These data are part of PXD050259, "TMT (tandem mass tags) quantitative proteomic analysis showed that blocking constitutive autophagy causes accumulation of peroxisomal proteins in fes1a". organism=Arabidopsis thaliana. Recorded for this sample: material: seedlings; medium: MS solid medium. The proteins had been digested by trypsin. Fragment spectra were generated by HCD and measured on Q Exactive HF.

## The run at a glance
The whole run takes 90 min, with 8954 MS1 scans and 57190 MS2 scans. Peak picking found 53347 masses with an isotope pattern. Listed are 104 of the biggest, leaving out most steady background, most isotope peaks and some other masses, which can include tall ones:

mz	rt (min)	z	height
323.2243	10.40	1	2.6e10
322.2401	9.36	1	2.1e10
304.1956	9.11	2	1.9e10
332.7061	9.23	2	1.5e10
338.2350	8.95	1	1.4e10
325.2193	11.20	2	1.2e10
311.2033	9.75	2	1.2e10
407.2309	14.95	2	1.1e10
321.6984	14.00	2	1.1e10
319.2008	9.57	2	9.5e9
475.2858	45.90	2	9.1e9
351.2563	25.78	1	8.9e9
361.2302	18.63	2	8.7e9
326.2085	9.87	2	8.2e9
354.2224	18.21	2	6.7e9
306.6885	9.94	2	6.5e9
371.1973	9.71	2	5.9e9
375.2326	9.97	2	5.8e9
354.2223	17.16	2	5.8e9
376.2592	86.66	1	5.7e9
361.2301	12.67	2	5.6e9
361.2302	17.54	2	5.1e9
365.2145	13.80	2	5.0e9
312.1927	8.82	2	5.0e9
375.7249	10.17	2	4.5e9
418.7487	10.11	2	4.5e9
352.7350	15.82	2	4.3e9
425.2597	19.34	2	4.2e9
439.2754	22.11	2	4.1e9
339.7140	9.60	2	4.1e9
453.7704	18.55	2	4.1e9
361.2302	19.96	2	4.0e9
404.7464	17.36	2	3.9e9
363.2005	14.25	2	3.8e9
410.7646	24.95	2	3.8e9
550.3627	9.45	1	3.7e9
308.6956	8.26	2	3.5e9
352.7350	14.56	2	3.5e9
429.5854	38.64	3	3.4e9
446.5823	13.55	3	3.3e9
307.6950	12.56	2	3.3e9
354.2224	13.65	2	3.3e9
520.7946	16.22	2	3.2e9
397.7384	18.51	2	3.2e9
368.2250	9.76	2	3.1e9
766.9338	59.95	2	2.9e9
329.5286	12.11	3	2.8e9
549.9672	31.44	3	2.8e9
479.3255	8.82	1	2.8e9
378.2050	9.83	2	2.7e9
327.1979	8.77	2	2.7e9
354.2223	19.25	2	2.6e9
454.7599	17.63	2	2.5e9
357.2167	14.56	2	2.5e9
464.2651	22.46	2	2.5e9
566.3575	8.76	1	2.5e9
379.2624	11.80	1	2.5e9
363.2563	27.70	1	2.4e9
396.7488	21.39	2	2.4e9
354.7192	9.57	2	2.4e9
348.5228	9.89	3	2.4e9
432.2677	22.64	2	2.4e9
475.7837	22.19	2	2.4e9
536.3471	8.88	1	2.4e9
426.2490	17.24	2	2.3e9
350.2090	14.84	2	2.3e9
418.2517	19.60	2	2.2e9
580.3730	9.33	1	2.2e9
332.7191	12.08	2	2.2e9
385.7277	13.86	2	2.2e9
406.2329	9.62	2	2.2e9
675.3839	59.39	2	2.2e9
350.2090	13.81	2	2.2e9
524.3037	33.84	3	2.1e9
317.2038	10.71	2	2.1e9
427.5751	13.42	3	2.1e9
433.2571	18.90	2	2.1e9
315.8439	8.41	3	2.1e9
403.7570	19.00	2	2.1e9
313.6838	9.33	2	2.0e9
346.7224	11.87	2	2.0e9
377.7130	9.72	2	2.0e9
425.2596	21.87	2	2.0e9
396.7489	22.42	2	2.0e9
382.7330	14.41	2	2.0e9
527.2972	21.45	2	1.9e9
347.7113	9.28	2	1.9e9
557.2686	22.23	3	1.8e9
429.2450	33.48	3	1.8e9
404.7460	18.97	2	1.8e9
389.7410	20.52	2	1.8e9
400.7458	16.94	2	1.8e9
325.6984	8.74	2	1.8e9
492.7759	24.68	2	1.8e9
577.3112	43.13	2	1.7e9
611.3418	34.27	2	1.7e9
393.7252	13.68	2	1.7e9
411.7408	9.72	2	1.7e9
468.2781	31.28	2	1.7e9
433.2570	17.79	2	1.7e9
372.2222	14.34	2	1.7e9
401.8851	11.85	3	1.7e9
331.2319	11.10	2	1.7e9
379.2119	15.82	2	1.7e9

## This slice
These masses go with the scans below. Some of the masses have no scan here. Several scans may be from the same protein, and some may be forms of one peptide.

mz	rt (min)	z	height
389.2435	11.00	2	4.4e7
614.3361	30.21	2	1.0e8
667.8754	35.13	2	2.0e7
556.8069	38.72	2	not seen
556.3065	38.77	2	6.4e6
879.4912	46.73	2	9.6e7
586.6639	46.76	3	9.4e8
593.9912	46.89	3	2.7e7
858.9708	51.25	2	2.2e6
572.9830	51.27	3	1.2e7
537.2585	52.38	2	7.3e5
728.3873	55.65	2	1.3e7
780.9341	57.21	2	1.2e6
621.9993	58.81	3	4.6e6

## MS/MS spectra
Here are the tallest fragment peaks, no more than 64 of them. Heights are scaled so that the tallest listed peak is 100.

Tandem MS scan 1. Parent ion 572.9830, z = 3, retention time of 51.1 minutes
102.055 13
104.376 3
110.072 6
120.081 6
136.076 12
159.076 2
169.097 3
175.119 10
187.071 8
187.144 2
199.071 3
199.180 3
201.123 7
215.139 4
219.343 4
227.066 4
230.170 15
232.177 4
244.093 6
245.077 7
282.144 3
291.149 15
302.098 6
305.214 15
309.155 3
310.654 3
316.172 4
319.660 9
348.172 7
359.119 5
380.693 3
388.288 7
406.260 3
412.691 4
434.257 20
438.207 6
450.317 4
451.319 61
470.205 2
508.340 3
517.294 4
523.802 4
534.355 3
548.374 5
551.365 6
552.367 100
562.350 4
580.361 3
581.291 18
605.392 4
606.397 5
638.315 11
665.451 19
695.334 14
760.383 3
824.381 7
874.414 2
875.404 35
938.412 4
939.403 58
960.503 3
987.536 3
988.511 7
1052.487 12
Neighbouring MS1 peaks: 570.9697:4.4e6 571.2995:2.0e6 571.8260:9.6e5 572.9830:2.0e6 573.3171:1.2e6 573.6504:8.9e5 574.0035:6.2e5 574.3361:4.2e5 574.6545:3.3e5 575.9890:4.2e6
Labelled peaks: y2 at 552.367; y1 at 451.319; b6 at 939.403; b6-CH4SO at 875.404; b1 at 434.257; y3 at 665.451; b2 at 581.291; intact tag at 305.214; b4 at 695.334; immonium E at 102.055; b7 at 1052.487; b3 at 638.315; internal-GE at 187.071; internal-ED at 245.077; b5 at 824.381; internal-GGE at 244.093; internal-GED at 302.098; internal-GGED at 359.119; internal-ED-H2O at 227.066; b2-CH4SO at 517.294; internal-IT at 215.139; b5-CH4SO at 760.383; a1 at 406.260; y2-H2O at 534.355; internal-GE-CO at 159.076; internal-IT-CO at 187.144
ID: (tmtpro)-EM(ox)GGEDLITK(tmtpro)
Match probability: 99%
Other contenders: nothing close
From: Methylesterase 10 (MES10, Q8S9K8)

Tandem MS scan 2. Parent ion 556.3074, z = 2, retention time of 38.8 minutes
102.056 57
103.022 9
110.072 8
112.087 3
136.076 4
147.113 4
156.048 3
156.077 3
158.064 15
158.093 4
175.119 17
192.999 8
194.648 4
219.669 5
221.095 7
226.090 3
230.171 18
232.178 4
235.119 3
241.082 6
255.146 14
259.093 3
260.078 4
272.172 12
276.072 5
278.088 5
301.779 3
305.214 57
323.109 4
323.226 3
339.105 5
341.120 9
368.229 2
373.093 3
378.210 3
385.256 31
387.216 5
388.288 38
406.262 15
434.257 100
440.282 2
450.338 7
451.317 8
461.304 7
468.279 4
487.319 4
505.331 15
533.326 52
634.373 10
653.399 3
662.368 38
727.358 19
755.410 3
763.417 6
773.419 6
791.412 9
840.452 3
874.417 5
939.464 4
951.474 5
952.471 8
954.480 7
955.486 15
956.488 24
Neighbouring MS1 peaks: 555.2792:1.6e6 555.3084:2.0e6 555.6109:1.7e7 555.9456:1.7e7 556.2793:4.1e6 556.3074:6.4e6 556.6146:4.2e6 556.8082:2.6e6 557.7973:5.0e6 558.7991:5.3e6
Labelled peaks: intact tag at 305.214; y3 at 385.256; b4 at 727.358; y1 at 175.119; y2-NH3 at 255.146; y2 at 272.172; b1 at 468.279; immonium Y at 136.076; y1-NH3 at 158.093; immonium R-NH3 at 112.087; a1 at 440.282; y3-NH3 at 368.229
ID: (tmtpro)-YGSDLPR
Match probability: 50%
Other contenders: nothing close
From: Cellulose synthase-like protein E1 (CSLE1, Q8VZK9), if the peptide is right

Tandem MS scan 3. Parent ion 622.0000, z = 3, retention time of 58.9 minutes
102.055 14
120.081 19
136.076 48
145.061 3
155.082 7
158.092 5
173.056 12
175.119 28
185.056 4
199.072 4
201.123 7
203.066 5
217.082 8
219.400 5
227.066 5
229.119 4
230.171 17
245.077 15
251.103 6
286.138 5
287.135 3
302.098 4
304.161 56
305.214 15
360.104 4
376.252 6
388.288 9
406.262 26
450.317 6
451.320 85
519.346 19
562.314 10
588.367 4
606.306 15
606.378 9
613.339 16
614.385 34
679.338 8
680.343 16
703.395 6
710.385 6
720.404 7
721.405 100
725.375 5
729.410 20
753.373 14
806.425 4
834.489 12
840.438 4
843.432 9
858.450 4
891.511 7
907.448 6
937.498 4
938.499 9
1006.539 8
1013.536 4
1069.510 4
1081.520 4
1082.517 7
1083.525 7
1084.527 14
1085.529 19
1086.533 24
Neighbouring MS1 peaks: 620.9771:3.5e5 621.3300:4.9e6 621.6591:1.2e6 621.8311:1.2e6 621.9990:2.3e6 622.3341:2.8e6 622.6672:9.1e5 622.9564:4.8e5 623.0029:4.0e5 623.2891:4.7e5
Labelled peaks: b4 at 721.405; y1 at 451.320; immonium Y at 136.076; y2 at 614.385; b1 at 406.262; y3 at 729.410; b2 at 519.346; intact tag at 305.214; internal-DE at 245.077; immonium E at 102.055; b5 at 834.489; internal-GD at 173.056; b3 at 606.378; internal-DE-CO at 217.082; b7 at 1006.539; internal-IS at 201.123; b6 at 891.511; b4-H2O at 703.395; internal-SD at 203.066; internal-DE-H2O at 227.066; internal-DLG at 286.138; internal-DED at 360.104; b3-H2O at 588.367; y4-H2O at 840.438; internal-GDE at 302.098; y4 at 858.450; internal-DL at 229.119; internal-SD-H2O at 185.056; internal-GD-CO at 145.061
ID: (tmtpro)-TISDLGDEDYK(tmtpro)
Match probability: 99%
Other contenders: nothing close
From: glucose-6-phosphate 1-epimerase (At5g57330, A0A178UC08)

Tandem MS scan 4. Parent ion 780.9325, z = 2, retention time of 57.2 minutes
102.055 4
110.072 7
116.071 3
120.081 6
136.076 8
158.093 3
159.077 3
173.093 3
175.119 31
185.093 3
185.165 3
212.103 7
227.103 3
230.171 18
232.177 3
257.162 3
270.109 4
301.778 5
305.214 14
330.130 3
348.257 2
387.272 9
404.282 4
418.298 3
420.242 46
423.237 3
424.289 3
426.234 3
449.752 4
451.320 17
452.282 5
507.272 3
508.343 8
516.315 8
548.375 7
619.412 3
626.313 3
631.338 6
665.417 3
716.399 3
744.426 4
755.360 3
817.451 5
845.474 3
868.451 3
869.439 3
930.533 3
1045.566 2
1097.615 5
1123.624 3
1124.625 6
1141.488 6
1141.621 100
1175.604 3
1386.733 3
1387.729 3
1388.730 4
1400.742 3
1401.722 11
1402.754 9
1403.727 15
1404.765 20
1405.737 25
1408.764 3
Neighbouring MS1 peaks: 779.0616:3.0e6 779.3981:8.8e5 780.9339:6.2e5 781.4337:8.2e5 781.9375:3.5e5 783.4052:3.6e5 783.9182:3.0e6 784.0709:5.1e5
Labelled peaks: y10 at 1141.621; b1 at 420.242; y1 at 175.119; intact tag at 305.214; y3 at 387.272; y4 at 516.315; internal-PN at 212.103; b3 at 631.338; y7 at 817.451; b4 at 744.426; immonium E at 102.055; b10 2nd isotope at 1388.730; internal-PNLTAE at 626.313; y8 at 930.533; b10 isotope at 1387.729; internal-PNLT at 426.234; y6 at 716.399; b5 at 845.474; b10 at 1386.733; y1-NH3 at 158.093; internal-TA at 173.093; internal-AEE at 330.130; y2-NH3 at 257.162; y10-H2O at 1123.624; b7 at 1045.566
ID: (tmtpro)-DPNLTAEEIVR
Match probability: 99%
Other contenders: nothing close
From: DUF7081 domain-containing protein (At3g22520, A0A5S9XF08)

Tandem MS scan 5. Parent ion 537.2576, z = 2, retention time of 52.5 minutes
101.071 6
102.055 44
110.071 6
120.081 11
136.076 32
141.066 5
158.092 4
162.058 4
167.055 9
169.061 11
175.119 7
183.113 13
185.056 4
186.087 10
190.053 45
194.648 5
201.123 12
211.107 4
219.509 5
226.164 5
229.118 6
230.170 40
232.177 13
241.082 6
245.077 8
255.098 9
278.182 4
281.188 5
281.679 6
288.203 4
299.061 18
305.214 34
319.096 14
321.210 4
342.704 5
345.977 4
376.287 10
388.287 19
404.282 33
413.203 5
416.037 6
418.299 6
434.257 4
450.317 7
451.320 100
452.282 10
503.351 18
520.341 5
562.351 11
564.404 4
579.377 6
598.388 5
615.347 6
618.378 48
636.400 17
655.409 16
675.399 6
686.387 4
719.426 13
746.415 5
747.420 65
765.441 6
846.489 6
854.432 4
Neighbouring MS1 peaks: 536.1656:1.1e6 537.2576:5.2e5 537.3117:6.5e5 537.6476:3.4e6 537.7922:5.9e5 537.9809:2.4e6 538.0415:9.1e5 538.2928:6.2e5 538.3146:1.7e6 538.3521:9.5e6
Labelled peaks: no assignments
ID: no peptide assigned

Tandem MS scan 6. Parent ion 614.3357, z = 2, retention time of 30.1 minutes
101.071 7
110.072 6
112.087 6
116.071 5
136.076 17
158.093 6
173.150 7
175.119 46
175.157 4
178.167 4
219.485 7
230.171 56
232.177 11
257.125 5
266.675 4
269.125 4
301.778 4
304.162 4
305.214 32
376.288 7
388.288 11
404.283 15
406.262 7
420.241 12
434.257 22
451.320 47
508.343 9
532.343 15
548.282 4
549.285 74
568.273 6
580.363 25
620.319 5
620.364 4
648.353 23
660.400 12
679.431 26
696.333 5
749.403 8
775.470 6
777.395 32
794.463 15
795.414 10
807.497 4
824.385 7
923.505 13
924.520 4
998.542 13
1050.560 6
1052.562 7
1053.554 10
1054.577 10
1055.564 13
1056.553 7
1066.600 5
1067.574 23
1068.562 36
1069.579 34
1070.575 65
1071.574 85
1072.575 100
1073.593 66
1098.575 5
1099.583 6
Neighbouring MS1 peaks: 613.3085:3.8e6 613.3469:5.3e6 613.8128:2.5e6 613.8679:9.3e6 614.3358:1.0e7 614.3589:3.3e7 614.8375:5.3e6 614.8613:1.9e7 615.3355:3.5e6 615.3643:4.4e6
Labelled peaks: y1 at 175.119; intact tag at 305.214; immonium Y at 136.076; b1 at 404.283; b2 at 532.343; b3 at 660.400; b6 at 1053.554; a1 at 376.288; immonium Q at 101.071; y6 at 824.385; immonium R-NH3 at 112.087; y4 at 568.273; y1-NH3 at 158.093; y5 at 696.333; b5 at 924.520; y2 at 304.162
ID: (tmtpro)-VQQYTER
Match probability: 90%
Other contenders: nothing close
From: ATP-dependent Clp protease proteolytic subunit 6, chloroplastic (CLPP6, Q9SAA2)

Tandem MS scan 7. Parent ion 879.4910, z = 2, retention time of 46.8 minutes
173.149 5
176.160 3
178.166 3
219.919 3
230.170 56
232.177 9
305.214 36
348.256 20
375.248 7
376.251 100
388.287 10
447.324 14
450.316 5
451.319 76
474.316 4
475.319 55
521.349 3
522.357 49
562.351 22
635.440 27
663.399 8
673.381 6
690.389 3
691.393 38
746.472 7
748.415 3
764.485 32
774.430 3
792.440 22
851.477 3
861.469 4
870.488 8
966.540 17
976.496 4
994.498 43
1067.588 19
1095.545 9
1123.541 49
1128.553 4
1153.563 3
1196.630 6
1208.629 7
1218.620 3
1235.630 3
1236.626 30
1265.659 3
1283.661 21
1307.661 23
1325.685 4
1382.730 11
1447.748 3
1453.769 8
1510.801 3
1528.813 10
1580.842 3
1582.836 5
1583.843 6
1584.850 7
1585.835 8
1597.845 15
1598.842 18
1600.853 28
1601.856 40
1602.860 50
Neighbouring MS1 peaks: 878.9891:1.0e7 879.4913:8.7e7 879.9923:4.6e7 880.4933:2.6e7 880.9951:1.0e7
Labelled peaks: b1 at 376.251; y1 at 451.319; b2 at 475.319; y2 at 522.357; b8 at 1123.541; b7 at 994.498; b4 at 691.393; intact tag at 305.214; y4 at 764.485; b9 at 1236.626; y3 at 635.440; b10 at 1307.661; b3 at 562.351; b5 at 792.440; y9 at 1283.661; a1 at 348.256; y7 at 1067.588; y6 at 966.540; a2 at 447.324; y10 at 1382.730; a8 at 1095.545; parent-H2O^2+ at 870.488; a4 at 663.399; y4-H2O at 746.472; a9 at 1208.629; y8 at 1196.630; b4-H2O at 673.381; b6-H2O at 861.469; b7-H2O at 976.496; y9-H2O at 1265.659; b9-H2O at 1218.620; b5-H2O at 774.430
ID: (tmtpro)-AVSETSDELAK(tmtpro)
Match probability: 99%
Other contenders: nothing close
From: Chlorophyll a-b binding protein CP26, chloroplastic (LHCB5, Q9XF89)

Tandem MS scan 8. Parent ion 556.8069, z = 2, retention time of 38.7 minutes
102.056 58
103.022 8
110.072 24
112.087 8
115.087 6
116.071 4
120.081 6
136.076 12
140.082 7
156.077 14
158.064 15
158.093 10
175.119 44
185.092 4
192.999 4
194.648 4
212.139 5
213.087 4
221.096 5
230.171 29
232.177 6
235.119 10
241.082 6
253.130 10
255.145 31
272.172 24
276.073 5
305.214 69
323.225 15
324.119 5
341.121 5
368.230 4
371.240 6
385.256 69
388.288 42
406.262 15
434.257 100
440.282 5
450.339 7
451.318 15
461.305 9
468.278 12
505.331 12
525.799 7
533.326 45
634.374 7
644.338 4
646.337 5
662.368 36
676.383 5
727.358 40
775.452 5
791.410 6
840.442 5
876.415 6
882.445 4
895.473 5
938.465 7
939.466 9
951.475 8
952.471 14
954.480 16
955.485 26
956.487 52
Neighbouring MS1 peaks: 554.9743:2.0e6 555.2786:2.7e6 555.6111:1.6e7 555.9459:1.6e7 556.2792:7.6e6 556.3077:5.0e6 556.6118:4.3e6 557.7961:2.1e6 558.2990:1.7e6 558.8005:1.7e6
Labelled peaks: y3 at 385.256; intact tag at 305.214; y1 at 175.119; b4 at 727.358; y2-NH3 at 255.145; y2 at 272.172; immonium Y at 136.076; b1 at 468.278; y1-NH3 at 158.093; immonium R-NH3 at 112.087; b5 at 840.442; a1 at 440.282; y3-NH3 at 368.230; y6 at 644.338
ID: (tmtpro)-YGSDLPR picked at isotope +1
Match probability: 95%
Other contenders: nothing close
From: Cellulose synthase-like protein E1 (CSLE1, Q8VZK9)

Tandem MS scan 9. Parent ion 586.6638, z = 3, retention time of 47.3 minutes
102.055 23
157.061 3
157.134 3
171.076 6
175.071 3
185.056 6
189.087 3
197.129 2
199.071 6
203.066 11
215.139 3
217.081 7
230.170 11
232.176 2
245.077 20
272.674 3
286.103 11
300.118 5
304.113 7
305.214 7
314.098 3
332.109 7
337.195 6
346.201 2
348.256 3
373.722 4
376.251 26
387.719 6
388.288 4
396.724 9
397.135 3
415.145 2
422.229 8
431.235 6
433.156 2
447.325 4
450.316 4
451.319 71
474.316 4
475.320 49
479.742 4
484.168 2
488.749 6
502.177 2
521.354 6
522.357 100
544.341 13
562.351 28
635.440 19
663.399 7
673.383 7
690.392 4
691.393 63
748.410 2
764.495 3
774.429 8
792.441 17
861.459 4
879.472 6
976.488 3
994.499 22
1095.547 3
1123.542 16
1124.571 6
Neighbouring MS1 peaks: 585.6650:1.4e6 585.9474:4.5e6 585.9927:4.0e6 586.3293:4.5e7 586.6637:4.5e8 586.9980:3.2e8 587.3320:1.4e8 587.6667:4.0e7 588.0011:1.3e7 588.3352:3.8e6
Same neutral mass as scan 7, at another charge and at about the same time. Recurring here: that scan's b3, b4, b5, b7, b8, y1, y2 and y3.
Labelled peaks: y2 at 522.357; y1 at 451.319; b4 at 691.393; b2 at 475.320; b3 at 562.351; b1 at 376.251; immonium E at 102.055; b7 at 994.499; internal-DE at 245.077; y3 at 635.440; b5 at 792.441; b8 at 1123.542; b3-H2O at 544.341; internal-SD at 203.066; internal-TSD-H2O at 286.103; b5-H2O at 774.429; intact tag at 305.214; internal-SE at 217.081; a4 at 663.399; internal-SDE at 332.109; b4-H2O at 673.383; internal-TSD at 304.113; internal-SD-H2O at 185.056; internal-TS-H2O at 171.076; internal-SE-H2O at 199.071; b6 at 879.472; b6-H2O at 861.459; a2 at 447.325; internal-SDE-H2O at 314.098; a1 at 348.256; a8 at 1095.547; internal-SD-CO at 175.071; b7-H2O at 976.488; internal-TS at 189.087; internal-ETSD at 433.156
ID: (tmtpro)-AVSETSDELAK(tmtpro)
Match probability: 99%
Other contenders: nothing close
From: Chlorophyll a-b binding protein CP26, chloroplastic (LHCB5, Q9XF89)

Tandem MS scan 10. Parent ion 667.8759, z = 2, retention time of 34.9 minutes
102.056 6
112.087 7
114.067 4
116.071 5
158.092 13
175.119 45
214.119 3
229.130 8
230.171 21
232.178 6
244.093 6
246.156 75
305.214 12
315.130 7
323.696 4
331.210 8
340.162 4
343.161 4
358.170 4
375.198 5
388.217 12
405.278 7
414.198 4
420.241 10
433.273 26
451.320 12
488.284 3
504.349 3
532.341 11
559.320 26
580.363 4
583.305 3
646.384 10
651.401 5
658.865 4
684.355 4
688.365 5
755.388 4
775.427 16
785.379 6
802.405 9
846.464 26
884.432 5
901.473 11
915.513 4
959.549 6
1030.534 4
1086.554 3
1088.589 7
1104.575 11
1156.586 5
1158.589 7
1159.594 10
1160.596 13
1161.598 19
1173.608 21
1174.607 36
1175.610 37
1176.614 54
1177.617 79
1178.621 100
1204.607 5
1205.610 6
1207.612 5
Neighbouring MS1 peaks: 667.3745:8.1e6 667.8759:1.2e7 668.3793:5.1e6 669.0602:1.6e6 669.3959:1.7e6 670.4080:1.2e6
Labelled peaks: y2 at 246.156; y1 at 175.119; y5 at 559.320; b5 at 846.464; b1 at 433.273; b4 at 775.427; y1-NH3 at 158.092; intact tag at 305.214; y8 at 901.473; b2 at 532.341; b3 at 646.384; y7 at 802.405; y2-NH3 at 229.130; internal-NEA at 315.130; immonium R-NH3 at 112.087; a1 at 405.278; b7 at 1088.589; b6 at 959.549; y7-NH3 at 785.379; immonium E at 102.056; y3 at 375.198; y6 at 688.365; internal-VNE at 343.161; internal-VNEA at 414.198; y3-NH3 at 358.170; parent-NH3^2+ at 658.865; y4 at 488.284; a2 at 504.349
ID: (tmtpro)-QVNEAIEAR picked at isotope +1
Match probability: 99%
Other contenders: nothing close
From: ATP-dependent Clp protease proteolytic subunit 6, chloroplastic (CLPP6, Q9SAA2)

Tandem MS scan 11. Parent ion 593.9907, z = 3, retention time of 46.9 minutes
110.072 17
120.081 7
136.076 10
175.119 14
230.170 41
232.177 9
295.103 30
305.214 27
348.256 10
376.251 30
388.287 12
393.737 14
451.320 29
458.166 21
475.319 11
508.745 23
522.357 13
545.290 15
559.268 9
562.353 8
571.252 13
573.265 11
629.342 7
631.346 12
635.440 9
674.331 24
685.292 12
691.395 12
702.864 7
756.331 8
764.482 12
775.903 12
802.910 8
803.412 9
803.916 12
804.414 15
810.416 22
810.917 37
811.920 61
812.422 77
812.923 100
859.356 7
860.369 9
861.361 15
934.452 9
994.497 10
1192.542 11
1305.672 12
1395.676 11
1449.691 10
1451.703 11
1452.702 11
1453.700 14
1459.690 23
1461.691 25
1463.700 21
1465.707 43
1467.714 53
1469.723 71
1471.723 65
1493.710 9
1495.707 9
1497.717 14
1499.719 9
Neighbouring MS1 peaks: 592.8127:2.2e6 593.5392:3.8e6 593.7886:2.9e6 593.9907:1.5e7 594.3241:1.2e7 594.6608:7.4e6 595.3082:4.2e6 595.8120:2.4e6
Labelled peaks: b1 at 376.251; y1 at 451.320; intact tag at 305.214; y7^2+ at 545.290; y2 at 522.357; y4 at 764.482; b4 at 691.395; b2 at 475.319; a1 at 348.256; y3 at 635.440; b3 at 562.353; y10^2+ at 702.864
ID: (tmtpro)-AVSETSDELAK(tmtpro) with a sodium ion in place of a proton (+21.982 Da) (unlocalised)
Match probability: 40%
Other contenders: nothing close
From: Chlorophyll a-b binding protein CP26, chloroplastic (LHCB5, Q9XF89), if the peptide is right

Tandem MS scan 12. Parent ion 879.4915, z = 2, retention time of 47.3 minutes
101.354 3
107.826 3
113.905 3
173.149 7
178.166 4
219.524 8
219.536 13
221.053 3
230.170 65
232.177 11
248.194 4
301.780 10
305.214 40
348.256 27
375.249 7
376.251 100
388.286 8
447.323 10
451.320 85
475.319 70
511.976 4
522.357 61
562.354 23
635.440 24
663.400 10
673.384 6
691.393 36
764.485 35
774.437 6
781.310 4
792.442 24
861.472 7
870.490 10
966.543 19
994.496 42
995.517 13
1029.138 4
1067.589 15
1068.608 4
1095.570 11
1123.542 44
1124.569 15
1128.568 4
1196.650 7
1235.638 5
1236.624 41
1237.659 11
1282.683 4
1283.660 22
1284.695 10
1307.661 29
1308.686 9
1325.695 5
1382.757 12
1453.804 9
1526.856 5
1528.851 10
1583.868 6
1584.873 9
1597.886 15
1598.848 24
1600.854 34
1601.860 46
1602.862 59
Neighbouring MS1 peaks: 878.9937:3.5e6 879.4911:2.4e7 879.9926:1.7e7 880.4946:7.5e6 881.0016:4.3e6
Same precursor as scan 7. The peaks in common include scan 7's b10, y1, y2, y3, y4, y6, y7 and y9.
Labelled peaks: b1 at 376.251; y1 at 451.320; b2 at 475.319; y2 at 522.357; b8 at 1123.542; b7 at 994.496; b9 at 1236.624; intact tag at 305.214; b4 at 691.393; y4 at 764.485; b10 at 1307.661; a1 at 348.256; b5 at 792.442; y3 at 635.440; b3 at 562.354; y9 at 1283.660; y6 at 966.543; y7 at 1067.589; parent-H2O^2+ at 870.490; a2 at 447.323; a4 at 663.400; b4-H2O at 673.384; b5-H2O at 774.437
ID: (tmtpro)-AVSETSDELAK(tmtpro)
Match probability: 99%
Other contenders: nothing close
From: Chlorophyll a-b binding protein CP26, chloroplastic (LHCB5, Q9XF89)

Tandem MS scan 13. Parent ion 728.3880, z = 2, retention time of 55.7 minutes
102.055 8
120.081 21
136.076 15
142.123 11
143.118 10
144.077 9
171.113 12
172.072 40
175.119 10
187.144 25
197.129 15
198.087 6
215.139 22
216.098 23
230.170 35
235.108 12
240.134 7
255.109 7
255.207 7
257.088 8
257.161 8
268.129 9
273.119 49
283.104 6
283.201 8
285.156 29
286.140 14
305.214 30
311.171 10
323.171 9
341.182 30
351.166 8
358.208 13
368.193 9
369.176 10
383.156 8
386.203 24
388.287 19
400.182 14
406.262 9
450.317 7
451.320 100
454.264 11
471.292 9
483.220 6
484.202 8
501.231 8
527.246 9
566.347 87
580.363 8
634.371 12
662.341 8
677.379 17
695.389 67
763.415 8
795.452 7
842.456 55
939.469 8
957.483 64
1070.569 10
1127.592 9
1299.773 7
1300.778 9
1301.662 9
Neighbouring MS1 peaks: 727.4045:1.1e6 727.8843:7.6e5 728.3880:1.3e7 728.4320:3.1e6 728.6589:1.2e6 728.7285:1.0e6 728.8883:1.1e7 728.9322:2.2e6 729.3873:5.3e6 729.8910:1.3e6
Labelled peaks: y1 at 451.320; y2 at 566.347; y3 at 695.389; y5 at 957.483; y4 at 842.456; internal-TNG at 273.119; internal-NG at 172.072; intact tag at 305.214; internal-NGL at 285.156; a2 at 187.144; b4 at 386.203; internal-TN at 216.098; b2 at 215.139; immonium F at 120.081; y3-H2O at 677.379; b2-H2O at 197.129; internal-NGLD at 400.182; internal-GLD at 286.140; a4 at 358.208; internal-GL at 171.113; internal-GL-CO at 143.118; b4-NH3 at 369.176; y6 at 1070.569; b3-H2O at 311.171; internal-NG-CO at 144.077; b4-H2O at 368.193; y7 at 1127.592; immonium E at 102.055; y5-H2O at 939.469; internal-TNG-H2O at 255.109; internal-TN-H2O at 198.087
ID: ITNGLDFEDK(tmtpro)
Match probability: 99%
Other contenders: nothing close
From: Chlorophyll a-b binding protein CP26, chloroplastic (LHCB5, Q9XF89)

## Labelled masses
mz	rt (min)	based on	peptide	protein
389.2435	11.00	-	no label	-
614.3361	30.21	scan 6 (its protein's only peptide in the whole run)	(tmtpro)-VQQYTER	CLPP6 (rests on one peptide)
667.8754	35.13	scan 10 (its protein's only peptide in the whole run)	(tmtpro)-QVNEAIEAR picked at isotope +1	CLPP6 (rests on one peptide)
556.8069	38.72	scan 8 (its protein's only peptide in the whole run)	(tmtpro)-YGSDLPR picked at isotope +1	CSLE1 (rests on one peptide)
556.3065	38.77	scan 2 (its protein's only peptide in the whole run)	(tmtpro)-YGSDLPR (only a guess)	CSLE1, if the peptide is right (rests on one peptide)
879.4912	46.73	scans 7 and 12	(tmtpro)-AVSETSDELAK(tmtpro)	LHCB5
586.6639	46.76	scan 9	(tmtpro)-AVSETSDELAK(tmtpro)	LHCB5
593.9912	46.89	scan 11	(tmtpro)-AVSETSDELAK(tmtpro) with a sodium ion in place of a proton (+21.982 Da); the site is not settled (only a guess)	LHCB5, if the peptide is right
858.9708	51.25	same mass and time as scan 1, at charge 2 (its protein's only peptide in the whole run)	(tmtpro)-EM(ox)GGEDLITK(tmtpro)	MES10 (rests on one peptide)
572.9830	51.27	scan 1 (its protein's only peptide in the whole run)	(tmtpro)-EM(ox)GGEDLITK(tmtpro)	MES10 (rests on one peptide)
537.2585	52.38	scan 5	no label	-
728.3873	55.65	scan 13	ITNGLDFEDK(tmtpro)	LHCB5
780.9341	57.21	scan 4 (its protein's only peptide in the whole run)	(tmtpro)-DPNLTAEEIVR	DUF7081 domain-containing protein (A0A5S9XF08) (rests on one peptide)
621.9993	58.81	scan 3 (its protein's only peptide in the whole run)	(tmtpro)-TISDLGDEDYK(tmtpro)	glucose-6-phosphate 1-epimerase (A0A178UC08) (rests on one peptide)

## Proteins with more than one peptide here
- Scans 6 and 10: 2 peptides of ATP-dependent Clp protease proteolytic subunit 6, chloroplastic (CLPP6, Q9SAA2). These scans cover residues 216-224 and 242-248 of its 271 residues.
- Scans 7, 9, 12 and 13: 2 peptides of Chlorophyll a-b binding protein CP26, chloroplastic (LHCB5, Q9XF89). These scans cover residues 51-61 and 190-199 of its 280 residues. Scan 11 may belong here too.